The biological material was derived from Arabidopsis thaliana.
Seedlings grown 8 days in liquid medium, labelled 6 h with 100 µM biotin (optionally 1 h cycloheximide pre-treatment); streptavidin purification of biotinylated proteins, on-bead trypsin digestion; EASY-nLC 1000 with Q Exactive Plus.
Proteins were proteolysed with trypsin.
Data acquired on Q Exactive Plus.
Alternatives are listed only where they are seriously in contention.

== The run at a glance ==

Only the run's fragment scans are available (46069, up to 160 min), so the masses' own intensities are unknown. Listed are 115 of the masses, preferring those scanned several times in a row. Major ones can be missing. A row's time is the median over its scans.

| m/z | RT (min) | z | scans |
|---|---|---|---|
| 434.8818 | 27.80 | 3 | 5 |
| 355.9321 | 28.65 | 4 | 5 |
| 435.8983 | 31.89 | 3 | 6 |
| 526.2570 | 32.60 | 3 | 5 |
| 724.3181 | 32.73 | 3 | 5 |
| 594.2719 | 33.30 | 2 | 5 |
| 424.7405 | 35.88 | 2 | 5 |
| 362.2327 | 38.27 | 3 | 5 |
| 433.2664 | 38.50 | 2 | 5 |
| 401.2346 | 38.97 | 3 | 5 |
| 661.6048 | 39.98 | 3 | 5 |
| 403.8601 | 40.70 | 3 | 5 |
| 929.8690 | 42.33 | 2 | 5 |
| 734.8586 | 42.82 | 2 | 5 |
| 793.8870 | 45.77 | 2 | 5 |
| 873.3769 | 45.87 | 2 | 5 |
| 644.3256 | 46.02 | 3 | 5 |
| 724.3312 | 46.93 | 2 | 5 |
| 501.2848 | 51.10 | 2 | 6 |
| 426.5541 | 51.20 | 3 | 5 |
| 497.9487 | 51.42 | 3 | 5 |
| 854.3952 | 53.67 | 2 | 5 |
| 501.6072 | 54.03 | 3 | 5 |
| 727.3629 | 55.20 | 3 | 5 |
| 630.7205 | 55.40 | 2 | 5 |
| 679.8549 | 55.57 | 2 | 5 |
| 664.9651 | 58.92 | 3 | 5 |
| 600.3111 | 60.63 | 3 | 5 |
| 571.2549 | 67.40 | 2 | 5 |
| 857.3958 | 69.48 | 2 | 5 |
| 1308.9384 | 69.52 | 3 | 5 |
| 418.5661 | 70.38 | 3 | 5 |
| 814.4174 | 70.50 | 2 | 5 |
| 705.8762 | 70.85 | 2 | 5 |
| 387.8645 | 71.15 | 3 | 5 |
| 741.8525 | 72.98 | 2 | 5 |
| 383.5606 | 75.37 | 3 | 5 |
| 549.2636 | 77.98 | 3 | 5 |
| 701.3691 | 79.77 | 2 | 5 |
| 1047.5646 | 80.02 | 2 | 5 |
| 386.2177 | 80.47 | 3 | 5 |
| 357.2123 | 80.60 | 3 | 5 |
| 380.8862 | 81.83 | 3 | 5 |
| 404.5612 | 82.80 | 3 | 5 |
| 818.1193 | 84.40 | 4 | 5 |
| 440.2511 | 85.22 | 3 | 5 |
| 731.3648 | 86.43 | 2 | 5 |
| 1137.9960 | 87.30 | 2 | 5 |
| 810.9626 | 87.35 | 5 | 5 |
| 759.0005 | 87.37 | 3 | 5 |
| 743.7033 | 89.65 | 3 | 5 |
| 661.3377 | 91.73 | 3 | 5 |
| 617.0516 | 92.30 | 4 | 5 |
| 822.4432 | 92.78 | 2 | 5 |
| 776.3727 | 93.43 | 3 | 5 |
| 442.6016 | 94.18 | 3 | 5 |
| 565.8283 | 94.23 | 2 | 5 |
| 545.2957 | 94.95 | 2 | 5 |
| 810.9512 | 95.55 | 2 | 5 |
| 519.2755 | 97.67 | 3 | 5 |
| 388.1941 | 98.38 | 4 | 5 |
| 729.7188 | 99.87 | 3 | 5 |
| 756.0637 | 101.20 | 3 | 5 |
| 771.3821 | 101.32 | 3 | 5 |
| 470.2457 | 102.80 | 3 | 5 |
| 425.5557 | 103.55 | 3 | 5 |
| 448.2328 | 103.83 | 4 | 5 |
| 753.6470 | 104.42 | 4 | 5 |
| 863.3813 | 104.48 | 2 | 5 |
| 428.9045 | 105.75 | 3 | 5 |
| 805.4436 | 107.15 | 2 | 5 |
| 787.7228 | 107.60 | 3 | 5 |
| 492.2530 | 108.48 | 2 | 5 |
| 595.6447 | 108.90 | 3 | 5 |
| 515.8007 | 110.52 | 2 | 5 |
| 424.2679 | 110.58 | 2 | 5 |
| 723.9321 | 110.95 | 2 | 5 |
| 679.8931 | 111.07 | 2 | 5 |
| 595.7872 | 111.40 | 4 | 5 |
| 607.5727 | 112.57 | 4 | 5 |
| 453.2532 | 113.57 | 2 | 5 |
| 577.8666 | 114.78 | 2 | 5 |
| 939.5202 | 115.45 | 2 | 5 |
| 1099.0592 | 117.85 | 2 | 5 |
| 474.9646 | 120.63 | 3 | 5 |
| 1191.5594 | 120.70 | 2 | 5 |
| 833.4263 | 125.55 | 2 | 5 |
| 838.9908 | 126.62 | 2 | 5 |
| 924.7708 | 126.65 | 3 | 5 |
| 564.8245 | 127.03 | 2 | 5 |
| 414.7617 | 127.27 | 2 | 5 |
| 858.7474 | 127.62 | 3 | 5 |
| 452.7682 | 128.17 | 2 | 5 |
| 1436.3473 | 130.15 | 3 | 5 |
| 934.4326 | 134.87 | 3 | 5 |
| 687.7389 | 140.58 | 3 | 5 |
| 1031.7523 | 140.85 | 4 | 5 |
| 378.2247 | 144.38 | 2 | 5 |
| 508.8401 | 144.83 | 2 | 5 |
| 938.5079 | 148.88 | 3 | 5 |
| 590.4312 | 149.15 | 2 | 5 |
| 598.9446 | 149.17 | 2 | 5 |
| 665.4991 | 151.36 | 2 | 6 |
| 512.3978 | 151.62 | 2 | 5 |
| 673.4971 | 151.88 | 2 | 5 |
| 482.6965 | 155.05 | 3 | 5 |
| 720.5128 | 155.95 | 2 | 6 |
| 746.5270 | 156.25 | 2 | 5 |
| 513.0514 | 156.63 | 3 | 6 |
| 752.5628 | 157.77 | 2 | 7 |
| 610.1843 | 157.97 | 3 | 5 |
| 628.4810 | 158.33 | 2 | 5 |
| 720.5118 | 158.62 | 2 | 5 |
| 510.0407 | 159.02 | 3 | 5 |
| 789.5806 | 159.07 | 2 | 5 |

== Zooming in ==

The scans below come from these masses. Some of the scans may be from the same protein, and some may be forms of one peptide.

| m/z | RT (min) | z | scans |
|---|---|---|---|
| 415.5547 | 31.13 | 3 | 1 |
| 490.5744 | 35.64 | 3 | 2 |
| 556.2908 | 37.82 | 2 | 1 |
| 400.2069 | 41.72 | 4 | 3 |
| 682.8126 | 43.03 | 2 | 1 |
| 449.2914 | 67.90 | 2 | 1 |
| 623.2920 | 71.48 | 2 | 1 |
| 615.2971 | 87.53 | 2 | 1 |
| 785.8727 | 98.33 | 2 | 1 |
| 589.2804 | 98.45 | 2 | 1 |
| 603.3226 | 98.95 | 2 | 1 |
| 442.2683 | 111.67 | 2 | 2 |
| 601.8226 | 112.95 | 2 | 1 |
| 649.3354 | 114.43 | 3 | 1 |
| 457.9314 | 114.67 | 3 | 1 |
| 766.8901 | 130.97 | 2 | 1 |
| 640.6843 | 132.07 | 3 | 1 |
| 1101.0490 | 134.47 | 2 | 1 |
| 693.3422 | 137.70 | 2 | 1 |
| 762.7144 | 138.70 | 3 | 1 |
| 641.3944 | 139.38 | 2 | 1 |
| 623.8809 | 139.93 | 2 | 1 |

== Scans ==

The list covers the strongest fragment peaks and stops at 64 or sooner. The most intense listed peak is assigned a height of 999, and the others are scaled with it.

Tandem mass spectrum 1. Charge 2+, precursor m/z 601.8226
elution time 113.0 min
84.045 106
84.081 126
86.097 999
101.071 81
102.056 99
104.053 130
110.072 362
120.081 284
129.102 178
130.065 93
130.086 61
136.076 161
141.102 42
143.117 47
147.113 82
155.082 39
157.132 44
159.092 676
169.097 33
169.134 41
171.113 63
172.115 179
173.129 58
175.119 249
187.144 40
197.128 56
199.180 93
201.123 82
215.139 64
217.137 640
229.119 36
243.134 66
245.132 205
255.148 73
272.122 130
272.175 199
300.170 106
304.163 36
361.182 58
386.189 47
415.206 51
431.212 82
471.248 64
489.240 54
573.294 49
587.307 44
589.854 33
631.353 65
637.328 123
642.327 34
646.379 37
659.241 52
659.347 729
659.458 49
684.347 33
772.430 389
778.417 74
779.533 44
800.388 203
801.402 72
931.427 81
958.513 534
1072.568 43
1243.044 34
Explained peaks: 175.119 -> y1, 304.163 -> y2, 361.182 -> y3, 489.240 -> y4, 659.347 -> y6, 772.430 -> y7, 958.513 -> y8, 245.132 -> b2, 431.212 -> b3, 642.327 -> y6-NH3, 471.248 -> y8-NH3²⁺, 217.137 -> a2, 143.117 -> internal-LG-CO, 171.113 -> internal-LG, 272.175 -> internal-IW-CO, 300.170 -> internal-IW, 84.045 -> imm E-H2O, 86.097 -> imm L/I, 101.071 -> imm Q, 102.056 -> imm E, 104.053 -> imm M, 159.092 -> imm W
Putative peptide: MIWLGLQGER, firm, 99%

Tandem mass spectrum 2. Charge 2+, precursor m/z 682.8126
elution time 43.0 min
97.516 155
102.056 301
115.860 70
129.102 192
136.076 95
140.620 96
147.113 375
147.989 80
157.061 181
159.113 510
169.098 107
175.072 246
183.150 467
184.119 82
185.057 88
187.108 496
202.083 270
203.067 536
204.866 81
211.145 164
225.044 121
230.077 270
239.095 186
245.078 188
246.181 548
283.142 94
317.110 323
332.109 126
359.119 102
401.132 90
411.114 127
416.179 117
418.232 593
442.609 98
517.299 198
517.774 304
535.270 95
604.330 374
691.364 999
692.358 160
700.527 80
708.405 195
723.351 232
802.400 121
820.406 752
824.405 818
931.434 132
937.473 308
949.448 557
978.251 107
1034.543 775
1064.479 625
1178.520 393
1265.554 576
Explained peaks: 147.113 -> y1, 246.181 -> y2, 418.232 -> y4, 517.299 -> y5, 604.330 -> y6, 691.364 -> y7, 820.406 -> y8, 949.448 -> y9, 1064.479 -> y10, 1178.520 -> y11, 1265.554 -> y12, 187.108 -> b2, 416.179 -> b4, 129.102 -> y1-H2O, 802.400 -> y8-H2O, 931.434 -> y9-H2O, 169.098 -> b2-H2O, 283.142 -> b3-H2O, 159.113 -> a2, 157.061 -> internal-SS-H2O, 175.072 -> internal-SS, 202.083 -> internal-SN, 230.077 -> internal-ND, 245.078 -> internal-DE, 317.110 -> internal-SND, 359.119 -> internal-NDE, 102.056 -> imm E
Putative peptide: VSNDEESSVGDVK, firm, 99%
Looks chimeric with: SDEPITSTTTADK (2+), giving 203.067 -> b2, 332.109 -> b3, 535.270 -> y5, 723.351 -> y7, 824.405 -> y8, 1034.543 -> y10

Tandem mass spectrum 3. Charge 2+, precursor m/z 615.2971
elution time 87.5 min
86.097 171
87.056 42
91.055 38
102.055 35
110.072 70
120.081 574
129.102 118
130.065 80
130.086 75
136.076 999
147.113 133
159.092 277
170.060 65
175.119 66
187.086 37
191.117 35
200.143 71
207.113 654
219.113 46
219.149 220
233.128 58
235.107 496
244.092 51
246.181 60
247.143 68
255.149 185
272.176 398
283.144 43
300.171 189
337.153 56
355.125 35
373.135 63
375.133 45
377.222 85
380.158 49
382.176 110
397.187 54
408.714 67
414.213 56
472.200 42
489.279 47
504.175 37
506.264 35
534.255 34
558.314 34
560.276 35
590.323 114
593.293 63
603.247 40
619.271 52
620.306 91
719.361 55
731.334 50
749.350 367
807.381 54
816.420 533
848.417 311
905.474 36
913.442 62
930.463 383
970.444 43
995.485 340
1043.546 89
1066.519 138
Explained peaks: 147.113 -> y1, 246.181 -> y2, 377.222 -> y3, 506.264 -> y4, 620.306 -> y5, 749.350 -> y6, 848.417 -> y7, 995.485 -> y8, 1066.519 -> y9, 235.107 -> b2, 382.176 -> b3, 129.102 -> y1-H2O, 130.086 -> y1-NH3, 731.334 -> y6-H2O, 207.113 -> a2, 191.117 -> internal-AF-CO, 219.113 -> internal-AF, 219.149 -> internal-FV-CO, 244.092 -> internal-EN, 247.143 -> internal-FV, 355.125 -> internal-ENE-H2O, 373.135 -> internal-ENE, 375.133 -> internal-NEM, 472.200 -> internal-VENE, 504.175 -> internal-ENEM, 87.056 -> imm N, 102.055 -> imm E, 120.081 -> imm F, 136.076 -> imm Y
Putative peptide: YAFVENEMVK, firm, 99%

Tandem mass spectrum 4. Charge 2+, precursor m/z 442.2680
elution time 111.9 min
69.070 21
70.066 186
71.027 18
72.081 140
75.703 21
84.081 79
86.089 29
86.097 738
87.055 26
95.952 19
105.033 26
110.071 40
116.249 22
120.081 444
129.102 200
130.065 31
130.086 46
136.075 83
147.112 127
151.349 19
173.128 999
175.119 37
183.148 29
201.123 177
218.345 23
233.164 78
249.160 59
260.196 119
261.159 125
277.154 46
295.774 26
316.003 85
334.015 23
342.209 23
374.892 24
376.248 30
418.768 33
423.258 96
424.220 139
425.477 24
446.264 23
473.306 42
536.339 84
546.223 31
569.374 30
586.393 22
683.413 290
Explained peaks: 147.112 -> y1, 260.196 -> y2, 423.258 -> y3, 536.339 -> y4, 683.413 -> y5, 342.209 -> y5²⁺, 201.123 -> b2, 129.102 -> y1-H2O, 130.086 -> y1-NH3, 173.128 -> a2, 233.164 -> internal-LF-CO, 249.160 -> internal-LY-CO, 261.159 -> internal-LF, 277.154 -> internal-LY, 424.220 -> internal-FLY, 84.081 -> imm K-NH3, 86.097 -> imm L/I, 120.081 -> imm F, 136.075 -> imm Y
Putative peptide: SLFLYLK, firm, 98%

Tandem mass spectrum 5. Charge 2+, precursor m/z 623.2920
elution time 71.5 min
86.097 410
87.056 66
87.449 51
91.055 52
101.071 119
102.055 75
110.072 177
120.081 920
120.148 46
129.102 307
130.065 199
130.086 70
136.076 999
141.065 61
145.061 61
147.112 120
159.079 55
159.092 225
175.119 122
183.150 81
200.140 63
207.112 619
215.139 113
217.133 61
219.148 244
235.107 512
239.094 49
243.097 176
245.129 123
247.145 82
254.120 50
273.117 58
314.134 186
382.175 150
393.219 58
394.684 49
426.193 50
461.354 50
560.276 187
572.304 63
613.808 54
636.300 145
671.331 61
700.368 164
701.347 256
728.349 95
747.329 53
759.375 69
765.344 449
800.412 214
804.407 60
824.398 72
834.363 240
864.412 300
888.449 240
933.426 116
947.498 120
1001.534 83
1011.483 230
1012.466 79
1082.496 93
Relative to scan 3, this peptide measures about 15.99 Da heavier. Shared peaks include scan 3's b2, b3 and y1. Moved by the same mass: scan 3's y3 to 393.219, y5 to 636.300, y6 to 765.344, y7 to 864.412, y8 to 1011.483.
Explained peaks: 147.112 -> y1, 393.219 -> y3, 636.300 -> y5, 765.344 -> y6, 864.412 -> y7, 1011.483 -> y8, 235.107 -> b2, 382.175 -> b3, 129.102 -> y1-H2O, 130.086 -> y1-NH3, 572.304 -> y5-CH4SO, 701.347 -> y6-CH4SO, 747.329 -> y6-H2O, 800.412 -> y7-CH4SO, 207.112 -> a2, 219.148 -> internal-FV-CO, 247.145 -> internal-FV, 87.056 -> imm N, 102.055 -> imm E, 120.081 -> imm F, 136.076 -> imm Y
Putative peptide: YAFVENEM(ox)VK, firm, 98%

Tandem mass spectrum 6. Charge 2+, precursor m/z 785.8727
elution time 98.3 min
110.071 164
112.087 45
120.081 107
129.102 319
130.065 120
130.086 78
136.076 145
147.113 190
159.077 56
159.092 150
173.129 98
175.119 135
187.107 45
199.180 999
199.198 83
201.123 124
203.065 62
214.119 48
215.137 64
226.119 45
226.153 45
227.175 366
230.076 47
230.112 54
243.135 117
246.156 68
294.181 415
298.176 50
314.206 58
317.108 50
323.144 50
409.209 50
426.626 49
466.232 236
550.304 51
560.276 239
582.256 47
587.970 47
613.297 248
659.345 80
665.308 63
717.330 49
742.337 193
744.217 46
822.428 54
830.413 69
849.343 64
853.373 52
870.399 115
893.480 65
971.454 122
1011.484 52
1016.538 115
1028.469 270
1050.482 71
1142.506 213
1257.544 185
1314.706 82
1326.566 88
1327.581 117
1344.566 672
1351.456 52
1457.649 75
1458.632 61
Explained peaks: 147.113 -> y1, 294.181 -> y2, 409.209 -> y3, 466.232 -> y4, 613.297 -> y5, 742.337 -> y6, 870.399 -> y7, 971.454 -> y8, 1028.469 -> y9, 1142.506 -> y10, 1257.544 -> y11, 1344.566 -> y12, 1457.649 -> y13, 227.175 -> b2, 314.206 -> b3, 129.102 -> y1-H2O, 130.086 -> y1-NH3, 853.373 -> y7-NH3, 1326.566 -> y12-H2O, 199.180 -> a2, 159.077 -> internal-GT, 173.129 -> internal-LS-CO, 201.123 -> internal-LS, 203.065 -> internal-SD, 230.076 -> internal-DN, 230.112 -> internal-TQ, 317.108 -> internal-SDN, 120.081 -> imm F, 1327.581 -> y12-H2O+i
Putative peptide: LLSDNGTQEFGDFK, firm, 99%

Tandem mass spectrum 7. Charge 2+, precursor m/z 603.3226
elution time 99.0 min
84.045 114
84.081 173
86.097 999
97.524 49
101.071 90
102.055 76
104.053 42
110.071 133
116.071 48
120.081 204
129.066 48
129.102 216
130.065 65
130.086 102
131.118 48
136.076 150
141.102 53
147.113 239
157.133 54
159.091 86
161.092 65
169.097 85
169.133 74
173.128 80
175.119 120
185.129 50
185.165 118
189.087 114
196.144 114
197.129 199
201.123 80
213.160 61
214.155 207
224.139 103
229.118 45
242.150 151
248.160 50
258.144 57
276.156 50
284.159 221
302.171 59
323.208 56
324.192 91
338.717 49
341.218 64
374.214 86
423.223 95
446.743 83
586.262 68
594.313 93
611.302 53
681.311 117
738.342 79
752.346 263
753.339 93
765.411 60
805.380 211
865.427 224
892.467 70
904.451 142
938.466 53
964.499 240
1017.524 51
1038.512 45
Explained peaks: 147.113 -> y1, 276.156 -> y2, 423.223 -> y3, 681.311 -> y5, 752.346 -> y6, 865.427 -> y7, 964.499 -> y8, 242.150 -> b2, 341.218 -> b3, 129.102 -> y1-H2O, 130.086 -> y1-NH3, 258.144 -> y2-H2O, 224.139 -> b2-H2O, 323.208 -> b3-H2O, 324.192 -> b3-NH3, 765.411 -> b7-H2O, 101.071 -> a1, 214.155 -> a2, 157.133 -> internal-LA-CO, 185.129 -> internal-LA, 185.165 -> internal-LV-CO, 213.160 -> internal-LV, 84.045 -> imm E-H2O, 84.081 -> imm K-NH3, 86.097 -> imm L/I, 102.055 -> imm E, 120.081 -> imm F
Putative peptide: QLVLAEEFEK, firm, 99%

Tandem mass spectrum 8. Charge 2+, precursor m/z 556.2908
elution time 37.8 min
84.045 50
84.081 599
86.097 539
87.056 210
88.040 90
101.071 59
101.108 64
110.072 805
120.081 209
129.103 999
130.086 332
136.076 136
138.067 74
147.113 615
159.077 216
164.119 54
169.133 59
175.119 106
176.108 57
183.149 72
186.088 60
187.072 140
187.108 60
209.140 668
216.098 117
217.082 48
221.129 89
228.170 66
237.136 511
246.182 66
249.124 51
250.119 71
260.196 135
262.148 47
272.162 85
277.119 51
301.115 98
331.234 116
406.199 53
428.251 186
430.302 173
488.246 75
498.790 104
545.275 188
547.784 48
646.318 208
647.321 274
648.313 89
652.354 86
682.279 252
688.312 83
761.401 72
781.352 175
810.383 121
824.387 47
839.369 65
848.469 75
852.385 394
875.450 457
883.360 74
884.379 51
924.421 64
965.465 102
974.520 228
Explained peaks: 147.113 -> y1, 260.196 -> y2, 331.234 -> y3, 430.302 -> y4, 761.401 -> y7, 875.450 -> y8, 974.520 -> y9, 237.136 -> b2, 682.279 -> b6, 781.352 -> b7, 852.385 -> b8, 965.465 -> b9, 129.103 -> y1-H2O, 130.086 -> y1-NH3, 209.140 -> a2, 824.387 -> a8, 547.784 -> precursor-NH3²⁺, 217.082 -> internal-ES, 84.045 -> imm E-H2O, 84.081 -> imm K-NH3, 86.097 -> imm L/I, 87.056 -> imm N, 88.040 -> imm D, 101.108 -> imm K, 110.072 -> imm H
Putative peptide: HVNESDVAIK, firm, 99%

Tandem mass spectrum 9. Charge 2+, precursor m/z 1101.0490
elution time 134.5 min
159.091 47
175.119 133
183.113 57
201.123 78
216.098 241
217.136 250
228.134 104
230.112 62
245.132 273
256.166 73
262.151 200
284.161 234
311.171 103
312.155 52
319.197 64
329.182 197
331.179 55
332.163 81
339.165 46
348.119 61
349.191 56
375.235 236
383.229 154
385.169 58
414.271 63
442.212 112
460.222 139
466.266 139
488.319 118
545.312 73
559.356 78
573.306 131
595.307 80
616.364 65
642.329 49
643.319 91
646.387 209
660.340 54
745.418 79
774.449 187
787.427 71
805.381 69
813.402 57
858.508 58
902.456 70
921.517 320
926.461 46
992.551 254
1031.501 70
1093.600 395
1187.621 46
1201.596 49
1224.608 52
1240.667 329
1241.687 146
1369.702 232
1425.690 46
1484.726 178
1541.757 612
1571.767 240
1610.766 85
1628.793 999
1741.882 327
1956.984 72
Explained peaks: 175.119 -> y1, 262.151 -> y2, 375.235 -> y3, 488.319 -> y4, 559.356 -> y5, 646.387 -> y6, 774.449 -> y7, 921.517 -> y8, 992.551 -> y9, 1093.600 -> y10, 1240.667 -> y11, 1369.702 -> y12, 1484.726 -> y13, 1541.757 -> y14, 1628.793 -> y15, 1741.882 -> y16, 245.132 -> b2, 332.163 -> b3, 460.222 -> b4, 573.306 -> b5, 660.340 -> b6, 1610.766 -> y15-H2O, 926.461 -> y17-H2O²⁺, 442.212 -> b4-H2O, 642.329 -> b6-H2O, 217.136 -> a2, 545.312 -> a5, 183.113 -> internal-LS-H2O, 201.123 -> internal-LS, 216.098 -> internal-SQ, 311.171 -> internal-LSQ-H2O, 329.182 -> internal-LSQ
Putative peptide: MLSQLSGDEFTAFQSAIISR, firm, 99%

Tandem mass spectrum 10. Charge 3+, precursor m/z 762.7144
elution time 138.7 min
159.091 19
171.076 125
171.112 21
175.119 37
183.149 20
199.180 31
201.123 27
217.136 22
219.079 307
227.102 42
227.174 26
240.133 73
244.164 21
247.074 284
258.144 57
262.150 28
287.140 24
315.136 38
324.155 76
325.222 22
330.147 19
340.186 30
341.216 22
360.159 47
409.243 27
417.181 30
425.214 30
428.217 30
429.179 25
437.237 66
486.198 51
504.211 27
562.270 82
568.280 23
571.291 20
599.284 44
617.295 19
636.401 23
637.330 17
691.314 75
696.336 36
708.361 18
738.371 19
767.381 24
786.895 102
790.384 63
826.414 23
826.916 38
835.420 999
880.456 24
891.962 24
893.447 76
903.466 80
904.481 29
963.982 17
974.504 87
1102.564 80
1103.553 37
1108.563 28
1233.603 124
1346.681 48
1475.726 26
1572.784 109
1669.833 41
Explained peaks: 175.119 -> y1, 262.150 -> y2, 425.214 -> y3, 562.270 -> y4, 691.314 -> y5, 790.384 -> y6, 903.466 -> y7, 974.504 -> y8, 1102.564 -> y9, 1233.603 -> y10, 1346.681 -> y11, 1475.726 -> y12, 738.371 -> y12²⁺, 1572.784 -> y13, 786.895 -> y13²⁺, 1669.833 -> y14, 835.420 -> y14²⁺, 891.962 -> y15²⁺, 963.982 -> y17²⁺, 247.074 -> b2, 360.159 -> b3, 417.181 -> b4, 504.211 -> b5, 617.295 -> b6, 826.414 -> y14-H2O²⁺, 486.198 -> b5-H2O, 599.284 -> b6-H2O, 696.336 -> b7-H2O, 219.079 -> a2, 171.112 -> internal-LG, 201.123 -> internal-SL, 227.102 -> internal-PE, 240.133 -> internal-LGS-H2O, 258.144 -> internal-LGS, 324.155 -> internal-PPE, 340.186 -> internal-PEI, 437.237 -> internal-LPPE, 568.280 -> internal-PPEIM, 826.916 -> y14-H2O²⁺+i
Putative peptide: DMLGSLPPEIMQALVEHYSR, firm, 99%

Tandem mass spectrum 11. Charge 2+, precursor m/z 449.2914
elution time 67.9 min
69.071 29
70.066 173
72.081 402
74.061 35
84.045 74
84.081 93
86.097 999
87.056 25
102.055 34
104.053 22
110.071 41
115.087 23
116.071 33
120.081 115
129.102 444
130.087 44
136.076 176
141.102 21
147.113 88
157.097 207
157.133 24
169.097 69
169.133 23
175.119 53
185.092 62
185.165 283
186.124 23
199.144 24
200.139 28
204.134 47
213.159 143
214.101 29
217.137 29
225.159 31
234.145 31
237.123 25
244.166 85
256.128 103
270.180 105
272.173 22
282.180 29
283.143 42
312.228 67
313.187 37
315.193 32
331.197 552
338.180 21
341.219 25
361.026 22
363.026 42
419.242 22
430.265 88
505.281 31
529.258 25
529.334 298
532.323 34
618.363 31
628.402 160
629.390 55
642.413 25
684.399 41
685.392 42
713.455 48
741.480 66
Explained peaks: 147.113 -> y1, 234.145 -> y2, 331.197 -> y3, 430.265 -> y4, 529.334 -> y5, 628.402 -> y6, 741.480 -> y7, 157.097 -> b2, 270.180 -> b3, 130.087 -> y1-NH3, 313.187 -> y3-H2O, 129.102 -> a2, 185.092 -> internal-PS, 185.165 -> internal-VI-CO, 199.144 -> internal-VV, 213.159 -> internal-VI, 312.228 -> internal-VIV, 70.066 -> imm P, 72.081 -> imm V, 84.081 -> imm K-NH3, 86.097 -> imm L/I
Putative peptide: GVIVVVPSK, firm, 99%

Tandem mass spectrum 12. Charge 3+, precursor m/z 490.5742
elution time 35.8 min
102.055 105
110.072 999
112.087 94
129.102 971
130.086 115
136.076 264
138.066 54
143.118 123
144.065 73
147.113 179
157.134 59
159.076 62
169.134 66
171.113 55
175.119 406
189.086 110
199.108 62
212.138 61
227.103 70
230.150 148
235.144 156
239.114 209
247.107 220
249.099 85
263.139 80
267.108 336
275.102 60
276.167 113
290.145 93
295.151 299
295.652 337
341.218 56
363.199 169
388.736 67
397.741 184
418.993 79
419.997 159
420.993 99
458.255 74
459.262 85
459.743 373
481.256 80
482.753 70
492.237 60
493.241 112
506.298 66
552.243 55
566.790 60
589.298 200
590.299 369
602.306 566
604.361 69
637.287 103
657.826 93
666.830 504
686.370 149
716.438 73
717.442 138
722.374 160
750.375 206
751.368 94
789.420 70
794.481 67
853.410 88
Explained peaks: 175.119 -> y1, 459.743 -> y8²⁺, 566.790 -> y10²⁺, 602.306 -> y11²⁺, 666.830 -> y12²⁺, 267.108 -> b2, 552.243 -> b5, 657.826 -> y12-H2O²⁺, 249.099 -> b2-H2O, 239.114 -> a2, 102.055 -> imm E, 110.072 -> imm H, 112.087 -> imm R-NH3
Putative peptide: HEAVDSSGENIRR, good, 90%

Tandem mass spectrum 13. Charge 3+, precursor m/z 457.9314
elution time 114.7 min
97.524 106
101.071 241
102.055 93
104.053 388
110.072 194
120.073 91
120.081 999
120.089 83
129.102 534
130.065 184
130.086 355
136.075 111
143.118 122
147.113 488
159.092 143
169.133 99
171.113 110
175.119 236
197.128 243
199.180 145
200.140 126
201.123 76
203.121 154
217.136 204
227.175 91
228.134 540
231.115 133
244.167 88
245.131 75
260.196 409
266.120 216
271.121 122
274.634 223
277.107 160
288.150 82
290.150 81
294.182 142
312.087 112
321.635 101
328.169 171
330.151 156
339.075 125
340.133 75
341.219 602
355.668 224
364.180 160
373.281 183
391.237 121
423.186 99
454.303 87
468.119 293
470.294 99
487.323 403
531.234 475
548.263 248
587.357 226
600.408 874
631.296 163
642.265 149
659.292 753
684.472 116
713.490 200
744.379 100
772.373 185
Explained peaks: 147.113 -> y1, 260.196 -> y2, 373.281 -> y3, 487.323 -> y4, 244.167 -> y4²⁺, 600.408 -> y5, 713.490 -> y6, 288.150 -> b2, 531.234 -> b4, 266.120 -> b4²⁺, 659.292 -> b5, 330.151 -> b5²⁺, 772.373 -> b6, 129.102 -> y1-H2O, 130.086 -> y1-NH3, 470.294 -> y4-NH3, 271.121 -> b2-NH3, 642.265 -> b5-NH3, 321.635 -> b5-NH3²⁺, 631.296 -> a5, 744.379 -> a6, 341.219 -> internal-LLN, 454.303 -> internal-LLNL, 101.071 -> imm Q, 102.055 -> imm E, 104.053 -> imm M
Putative peptide: MRENQLLNLLK, firm, 99%

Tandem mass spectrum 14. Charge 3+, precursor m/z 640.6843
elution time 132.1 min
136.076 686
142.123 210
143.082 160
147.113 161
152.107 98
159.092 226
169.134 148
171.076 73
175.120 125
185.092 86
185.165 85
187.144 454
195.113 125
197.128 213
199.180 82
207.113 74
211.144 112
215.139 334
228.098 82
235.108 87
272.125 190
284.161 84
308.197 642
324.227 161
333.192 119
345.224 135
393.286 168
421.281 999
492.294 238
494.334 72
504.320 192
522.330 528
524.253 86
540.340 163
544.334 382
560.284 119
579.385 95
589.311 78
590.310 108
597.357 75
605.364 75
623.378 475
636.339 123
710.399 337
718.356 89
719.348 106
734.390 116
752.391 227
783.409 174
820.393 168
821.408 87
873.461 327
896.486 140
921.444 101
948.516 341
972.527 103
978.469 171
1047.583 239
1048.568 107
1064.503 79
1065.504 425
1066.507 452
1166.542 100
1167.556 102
Explained peaks: 175.120 -> y1, 345.224 -> y3, 492.294 -> y4, 710.399 -> y6, 873.461 -> y7, 972.527 -> y8, 752.391 -> b7, 948.516 -> b9, 1047.583 -> b10, 734.390 -> b7-H2O, 185.165 -> a2, 136.076 -> imm Y
Putative peptide: VITEHTAPVVYAFFLGR, good, 90%

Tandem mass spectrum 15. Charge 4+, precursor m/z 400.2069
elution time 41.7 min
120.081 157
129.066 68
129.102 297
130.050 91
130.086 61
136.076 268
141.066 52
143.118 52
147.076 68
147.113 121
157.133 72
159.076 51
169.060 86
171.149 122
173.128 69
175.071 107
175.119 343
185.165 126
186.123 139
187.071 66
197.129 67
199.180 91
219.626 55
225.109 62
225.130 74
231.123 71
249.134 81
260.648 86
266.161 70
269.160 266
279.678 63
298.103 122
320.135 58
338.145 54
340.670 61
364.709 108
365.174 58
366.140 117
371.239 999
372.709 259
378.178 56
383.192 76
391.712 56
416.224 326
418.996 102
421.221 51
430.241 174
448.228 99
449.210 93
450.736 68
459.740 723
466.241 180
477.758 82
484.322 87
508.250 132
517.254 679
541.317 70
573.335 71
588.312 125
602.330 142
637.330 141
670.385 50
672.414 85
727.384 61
Explained peaks: 175.119 -> y1, 279.678 -> y4²⁺, 372.709 -> y6²⁺, 416.224 -> y7²⁺, 459.740 -> y8²⁺, 517.254 -> y9²⁺, 266.161 -> b2, 466.241 -> b4, 340.670 -> b6²⁺, 541.317 -> y4-NH3, 727.384 -> y6-NH3, 450.736 -> y8-H2O²⁺, 508.250 -> y9-H2O²⁺, 249.134 -> b2-NH3, 378.178 -> b3-NH3, 448.228 -> b4-H2O, 449.210 -> b4-NH3, 225.109 -> b4-NH3²⁺, 320.135 -> internal-HEA-H2O, 338.145 -> internal-HEA
Putative peptide: KHEAVDSSGENIRR, firm, 99%

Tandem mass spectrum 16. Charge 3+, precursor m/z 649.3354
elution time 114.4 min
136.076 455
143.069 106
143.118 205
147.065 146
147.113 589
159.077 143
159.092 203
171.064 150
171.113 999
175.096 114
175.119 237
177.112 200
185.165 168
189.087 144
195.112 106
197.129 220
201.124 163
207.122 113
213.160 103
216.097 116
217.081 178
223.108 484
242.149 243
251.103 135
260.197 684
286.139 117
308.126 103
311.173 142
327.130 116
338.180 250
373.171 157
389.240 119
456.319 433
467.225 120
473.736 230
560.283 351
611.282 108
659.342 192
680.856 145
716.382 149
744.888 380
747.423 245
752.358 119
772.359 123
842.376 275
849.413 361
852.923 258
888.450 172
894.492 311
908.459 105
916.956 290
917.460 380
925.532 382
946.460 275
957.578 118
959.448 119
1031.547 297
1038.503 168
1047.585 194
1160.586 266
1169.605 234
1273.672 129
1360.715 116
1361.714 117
Explained peaks: 147.113 -> y1, 260.197 -> y2, 389.240 -> y3, 747.423 -> y7, 894.492 -> y8, 1031.547 -> y9, 1160.586 -> y10, 1273.672 -> y11, 1360.715 -> y12, 680.856 -> y12²⁺, 716.382 -> y13²⁺, 744.888 -> y14²⁺, 852.923 -> y16²⁺, 888.450 -> y17²⁺, 916.956 -> y18²⁺, 171.113 -> b2, 242.149 -> b3, 311.173 -> b4-H2O, 143.118 -> a2, 159.077 -> internal-AS, 189.087 -> internal-SE-CO, 201.124 -> internal-SL, 216.097 -> internal-GAS, 217.081 -> internal-SE, 467.225 -> internal-SLEH, 917.460 -> y18²⁺+i, 1361.714 -> y12+i
Putative peptide: LGASEGASLEHFSSALELK, firm, 99%

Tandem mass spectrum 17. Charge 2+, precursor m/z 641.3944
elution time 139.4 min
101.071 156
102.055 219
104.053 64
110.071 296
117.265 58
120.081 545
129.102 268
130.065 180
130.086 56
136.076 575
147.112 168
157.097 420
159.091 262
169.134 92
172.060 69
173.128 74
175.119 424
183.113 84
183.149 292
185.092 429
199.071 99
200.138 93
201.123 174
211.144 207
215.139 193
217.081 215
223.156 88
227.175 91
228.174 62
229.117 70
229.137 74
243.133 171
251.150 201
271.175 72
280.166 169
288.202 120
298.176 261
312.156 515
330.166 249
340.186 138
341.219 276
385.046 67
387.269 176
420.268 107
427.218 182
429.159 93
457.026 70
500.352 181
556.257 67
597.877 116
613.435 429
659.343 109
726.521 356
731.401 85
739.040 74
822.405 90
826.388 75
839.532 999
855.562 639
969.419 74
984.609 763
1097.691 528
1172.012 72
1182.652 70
Explained peaks: 175.119 -> y1, 288.202 -> y2, 387.269 -> y3, 500.352 -> y4, 613.435 -> y5, 726.521 -> y6, 855.562 -> y7, 984.609 -> y8, 1097.691 -> y9, 597.877 -> y10²⁺, 185.092 -> b2, 298.176 -> b3, 427.218 -> b4, 556.257 -> b5, 271.175 -> y2-NH3, 280.166 -> b3-H2O, 157.097 -> a2, 340.186 -> internal-PLE, 102.055 -> imm E
Putative peptide: SPLEELLIVLR, firm, 99%

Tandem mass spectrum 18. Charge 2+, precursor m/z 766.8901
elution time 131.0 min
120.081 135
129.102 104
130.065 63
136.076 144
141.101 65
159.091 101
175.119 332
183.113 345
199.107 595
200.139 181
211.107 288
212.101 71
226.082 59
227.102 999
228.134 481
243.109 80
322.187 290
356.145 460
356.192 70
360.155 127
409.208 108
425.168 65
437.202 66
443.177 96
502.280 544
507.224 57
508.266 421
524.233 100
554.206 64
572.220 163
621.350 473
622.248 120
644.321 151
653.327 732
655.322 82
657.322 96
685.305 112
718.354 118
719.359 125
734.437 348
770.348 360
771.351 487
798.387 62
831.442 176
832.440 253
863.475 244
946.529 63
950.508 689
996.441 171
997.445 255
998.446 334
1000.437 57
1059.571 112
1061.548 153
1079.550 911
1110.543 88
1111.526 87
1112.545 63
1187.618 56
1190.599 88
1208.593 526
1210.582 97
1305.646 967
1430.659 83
Explained peaks: 175.119 -> y1, 322.187 -> y2, 508.266 -> y3, 621.350 -> y4, 734.437 -> y5, 863.475 -> y6, 950.508 -> y7, 1079.550 -> y8, 1208.593 -> y9, 1305.646 -> y10, 653.327 -> y10²⁺, 228.134 -> b2, 1061.548 -> y8-H2O, 644.321 -> y10-H2O²⁺, 211.107 -> b2-NH3, 437.202 -> b4-NH3, 200.139 -> a2, 199.107 -> internal-PE-CO, 212.101 -> internal-NP, 227.102 -> internal-PE, 356.145 -> internal-PEE, 443.177 -> internal-PEES, 572.220 -> internal-PEESE, 685.305 -> internal-PEESEI, 120.081 -> imm F, 159.091 -> imm W
Putative peptide: LNPEESEILWFR, firm, 99%

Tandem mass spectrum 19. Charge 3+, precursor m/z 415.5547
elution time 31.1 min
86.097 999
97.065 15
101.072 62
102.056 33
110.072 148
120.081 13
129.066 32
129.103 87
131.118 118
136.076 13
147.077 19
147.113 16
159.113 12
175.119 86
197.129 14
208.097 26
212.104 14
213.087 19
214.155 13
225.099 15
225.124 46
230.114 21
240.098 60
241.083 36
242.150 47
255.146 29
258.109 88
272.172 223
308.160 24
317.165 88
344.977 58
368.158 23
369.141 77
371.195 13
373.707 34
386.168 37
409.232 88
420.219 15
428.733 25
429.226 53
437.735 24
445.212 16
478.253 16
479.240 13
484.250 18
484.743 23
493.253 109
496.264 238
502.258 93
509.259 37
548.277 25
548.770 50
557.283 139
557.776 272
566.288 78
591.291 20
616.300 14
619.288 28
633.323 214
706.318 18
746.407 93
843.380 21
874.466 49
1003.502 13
Explained peaks: 175.119 -> y1, 272.172 -> y2, 409.232 -> y3, 496.264 -> y4, 633.323 -> y5, 317.165 -> y5²⁺, 746.407 -> y6, 373.707 -> y6²⁺, 874.466 -> y7, 437.735 -> y7²⁺, 1003.502 -> y8, 502.258 -> y8²⁺, 566.288 -> y9²⁺, 242.150 -> b2, 371.195 -> b3, 255.146 -> y2-NH3, 478.253 -> y4-H2O, 479.240 -> y4-NH3, 616.300 -> y5-NH3, 308.160 -> y5-H2O²⁺, 428.733 -> y7-H2O²⁺, 429.226 -> y7-NH3²⁺, 493.253 -> y8-H2O²⁺, 557.283 -> y9-H2O²⁺, 557.776 -> y9-NH3²⁺, 225.124 -> b2-NH3, 214.155 -> a2, 225.099 -> internal-HS, 230.114 -> internal-QE-CO, 240.098 -> internal-QE-H2O, 258.109 -> internal-QE, 368.158 -> internal-QEQ-H2O, 386.168 -> internal-QEQ, 86.097 -> imm L/I, 101.072 -> imm Q, 102.056 -> imm E, 110.072 -> imm H
Putative peptide: IQEQLHSHPR, firm, 99%

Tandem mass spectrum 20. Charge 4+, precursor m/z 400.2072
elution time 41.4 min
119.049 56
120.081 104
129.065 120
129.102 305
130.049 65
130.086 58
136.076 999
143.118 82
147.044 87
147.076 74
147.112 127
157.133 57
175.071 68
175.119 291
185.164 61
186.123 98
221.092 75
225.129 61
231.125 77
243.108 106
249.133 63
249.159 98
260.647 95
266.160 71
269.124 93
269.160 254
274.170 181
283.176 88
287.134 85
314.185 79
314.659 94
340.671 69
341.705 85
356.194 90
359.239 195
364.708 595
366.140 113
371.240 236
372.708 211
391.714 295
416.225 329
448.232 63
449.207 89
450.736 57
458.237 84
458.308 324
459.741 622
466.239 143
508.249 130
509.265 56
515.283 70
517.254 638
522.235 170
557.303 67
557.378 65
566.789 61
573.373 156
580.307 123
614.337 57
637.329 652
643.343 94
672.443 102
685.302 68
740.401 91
Same precursor as scan 15 and at about the same time. Recurring here: scan 15's b2, b4, b6²⁺, y1, y6²⁺, y7²⁺, y8²⁺ and y9²⁺.
Explained peaks: 175.119 -> y1, 372.708 -> y6²⁺, 416.225 -> y7²⁺, 459.741 -> y8²⁺, 517.254 -> y9²⁺, 566.789 -> y10²⁺, 266.160 -> b2, 466.239 -> b4, 340.671 -> b6²⁺, 450.736 -> y8-H2O²⁺, 508.249 -> y9-H2O²⁺, 249.133 -> b2-NH3, 448.232 -> b4-H2O
Putative peptide: KHEAVDSSGENIRR, firm, 99%

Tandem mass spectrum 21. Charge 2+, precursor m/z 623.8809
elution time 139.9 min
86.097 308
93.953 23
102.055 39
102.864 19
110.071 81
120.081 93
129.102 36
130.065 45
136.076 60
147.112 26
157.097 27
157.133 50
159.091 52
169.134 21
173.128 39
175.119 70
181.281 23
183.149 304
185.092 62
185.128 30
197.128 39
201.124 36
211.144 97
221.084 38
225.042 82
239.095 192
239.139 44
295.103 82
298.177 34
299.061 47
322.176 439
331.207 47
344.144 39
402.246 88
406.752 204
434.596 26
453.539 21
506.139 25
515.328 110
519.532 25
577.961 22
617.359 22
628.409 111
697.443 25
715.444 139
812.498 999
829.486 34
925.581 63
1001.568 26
Explained peaks: 175.119 -> y1, 331.207 -> y3, 402.246 -> y4, 515.328 -> y5, 628.409 -> y6, 715.444 -> y7, 812.498 -> y8, 406.752 -> y8²⁺, 925.581 -> y9, 322.176 -> b3, 197.128 -> a2, 129.102 -> internal-GV-CO, 157.097 -> internal-GV, 157.133 -> internal-LA-CO, 173.128 -> internal-SL-CO, 183.149 -> internal-LP-CO, 185.092 -> internal-PS, 185.128 -> internal-LA, 201.124 -> internal-SL, 211.144 -> internal-LP, 298.177 -> internal-LPS, 86.097 -> imm L/I
Putative peptide: (pyro)-QLPLPSLLAGVR, firm, 99%

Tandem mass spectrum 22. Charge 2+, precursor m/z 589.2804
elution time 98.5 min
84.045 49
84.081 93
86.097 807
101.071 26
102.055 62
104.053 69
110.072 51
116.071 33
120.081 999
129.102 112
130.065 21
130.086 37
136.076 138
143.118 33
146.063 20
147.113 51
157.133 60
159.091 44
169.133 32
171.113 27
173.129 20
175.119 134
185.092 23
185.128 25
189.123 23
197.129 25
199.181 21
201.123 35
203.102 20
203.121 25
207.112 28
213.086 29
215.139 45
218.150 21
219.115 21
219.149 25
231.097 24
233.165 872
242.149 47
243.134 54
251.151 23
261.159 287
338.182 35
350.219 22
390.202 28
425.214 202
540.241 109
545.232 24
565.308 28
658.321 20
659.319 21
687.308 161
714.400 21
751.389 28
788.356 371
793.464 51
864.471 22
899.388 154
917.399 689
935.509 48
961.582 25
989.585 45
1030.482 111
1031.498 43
Explained peaks: 175.119 -> y1, 338.182 -> y2, 425.214 -> y3, 540.241 -> y4, 687.308 -> y5, 788.356 -> y6, 917.399 -> y7, 1030.482 -> y8, 261.159 -> b2, 390.202 -> b3, 899.388 -> y7-H2O, 233.165 -> a2, 203.102 -> internal-ET-CO, 213.086 -> internal-ET-H2O, 215.139 -> internal-LE-CO, 231.097 -> internal-ET, 243.134 -> internal-LE, 84.045 -> imm E-H2O, 86.097 -> imm L/I, 102.055 -> imm E, 120.081 -> imm F, 136.076 -> imm Y
Putative peptide: FLETFDSYR, firm, 99%

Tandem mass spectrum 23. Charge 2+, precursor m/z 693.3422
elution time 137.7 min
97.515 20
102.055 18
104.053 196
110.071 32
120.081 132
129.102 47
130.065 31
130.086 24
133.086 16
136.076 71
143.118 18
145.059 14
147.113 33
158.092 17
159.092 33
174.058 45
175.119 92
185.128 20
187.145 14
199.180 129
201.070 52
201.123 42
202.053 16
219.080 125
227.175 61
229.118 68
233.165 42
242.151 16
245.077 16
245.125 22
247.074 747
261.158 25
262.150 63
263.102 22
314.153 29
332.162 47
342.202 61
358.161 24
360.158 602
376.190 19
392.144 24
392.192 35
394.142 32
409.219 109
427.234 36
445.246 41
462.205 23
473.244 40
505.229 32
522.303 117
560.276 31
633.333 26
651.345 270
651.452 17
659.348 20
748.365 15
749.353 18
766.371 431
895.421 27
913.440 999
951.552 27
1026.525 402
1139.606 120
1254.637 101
Explained peaks: 175.119 -> y1, 262.150 -> y2, 409.219 -> y3, 522.303 -> y4, 651.345 -> y5, 766.371 -> y6, 913.440 -> y7, 1026.525 -> y8, 1139.606 -> y9, 1254.637 -> y10, 247.074 -> b2, 360.158 -> b3, 473.244 -> b4, 158.092 -> y1-NH3, 245.125 -> y2-NH3, 392.192 -> y3-NH3, 633.333 -> y5-H2O, 748.365 -> y6-H2O, 219.080 -> a2, 332.162 -> a3, 445.246 -> a4, 199.180 -> internal-LL-CO, 201.123 -> internal-DL-CO, 227.175 -> internal-LL, 229.118 -> internal-DL, 233.165 -> internal-LF-CO, 245.077 -> internal-DE, 261.158 -> internal-LF, 263.102 -> internal-FD, 342.202 -> internal-DLL, 358.161 -> internal-DEI, 392.144 -> internal-FDE, 505.229 -> internal-LFDE, 102.055 -> imm E, 104.053 -> imm M, 120.081 -> imm F
Putative peptide: MDLLFDEIFSR, firm, 99%

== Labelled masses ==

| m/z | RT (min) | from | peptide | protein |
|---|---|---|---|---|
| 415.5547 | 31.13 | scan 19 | IQEQLHSHPR | hypothetical protein (A0A7G2EV87) |
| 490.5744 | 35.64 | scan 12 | HEAVDSSGENIRR | hypothetical protein (A0A7G2EV87) |
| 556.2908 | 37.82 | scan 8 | HVNESDVAIK | hypothetical protein (A0A7G2EV87) |
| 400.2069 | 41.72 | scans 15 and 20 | KHEAVDSSGENIRR | hypothetical protein (A0A7G2EV87) |
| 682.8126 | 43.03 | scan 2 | VSNDEESSVGDVK | hypothetical protein (A0A7G2EV87) |
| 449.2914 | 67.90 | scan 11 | GVIVVVPSK | hypothetical protein (A0A7G2EV87) |
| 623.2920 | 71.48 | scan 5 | YAFVENEM(ox)VK | hypothetical protein (A0A7G2EV87) |
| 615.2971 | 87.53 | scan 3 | YAFVENEMVK | hypothetical protein (A0A7G2EV87) |
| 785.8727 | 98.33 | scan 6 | LLSDNGTQEFGDFK | hypothetical protein (A0A7G2EV87) |
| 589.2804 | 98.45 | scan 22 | FLETFDSYR | hypothetical protein (A0A7G2EV87) |
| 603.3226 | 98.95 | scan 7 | QLVLAEEFEK | hypothetical protein (A0A7G2EV87) |
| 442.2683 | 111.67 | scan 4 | SLFLYLK | hypothetical protein (A0A7G2EV87) |
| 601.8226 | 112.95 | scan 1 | MIWLGLQGER | hypothetical protein (A0A7G2EV87) |
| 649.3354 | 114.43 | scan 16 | LGASEGASLEHFSSALELK | hypothetical protein (A0A7G2EV87) |
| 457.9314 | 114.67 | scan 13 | MRENQLLNLLK | hypothetical protein (A0A7G2EV87) |
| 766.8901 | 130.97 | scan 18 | LNPEESEILWFR | hypothetical protein (A0A7G2EV87) |
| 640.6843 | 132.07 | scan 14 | VITEHTAPVVYAFFLGR | hypothetical protein (A0A7G2EV87) |
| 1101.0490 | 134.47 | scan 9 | MLSQLSGDEFTAFQSAIISR | hypothetical protein (A0A7G2EV87) |
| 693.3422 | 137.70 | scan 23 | MDLLFDEIFSR | hypothetical protein (A0A7G2EV87) |
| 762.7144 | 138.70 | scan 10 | DMLGSLPPEIMQALVEHYSR | hypothetical protein (A0A7G2EV87) |
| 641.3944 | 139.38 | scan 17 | SPLEELLIVLR | hypothetical protein (A0A7G2EV87) |
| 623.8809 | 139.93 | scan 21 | (pyro)-QLPLPSLLAGVR | hypothetical protein (A0A7G2EV87) |

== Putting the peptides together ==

- Scans 1, 2, 3, 4, 5, 6, 7, 8, 9, 10, 11, 12, 13, 14, 15, 16, 17, 18, 19, 20, 21, 22 and 23: 21 peptides of hypothetical protein (AT9943_LOCUS14487, A0A7G2EV87). These scans cover residues 192-203, 384-396, 456-465, 539-547, 560-569, 608-624, 1022-1032, 1053-1072, 1122-1132, 1221-1230, 1342-1352, 1411-1430, 1457-1473, 1491-1504, 1554-1562, 1620-1638, 1661-1672, 1707-1716 and 1758-1771 of its 2004 residues.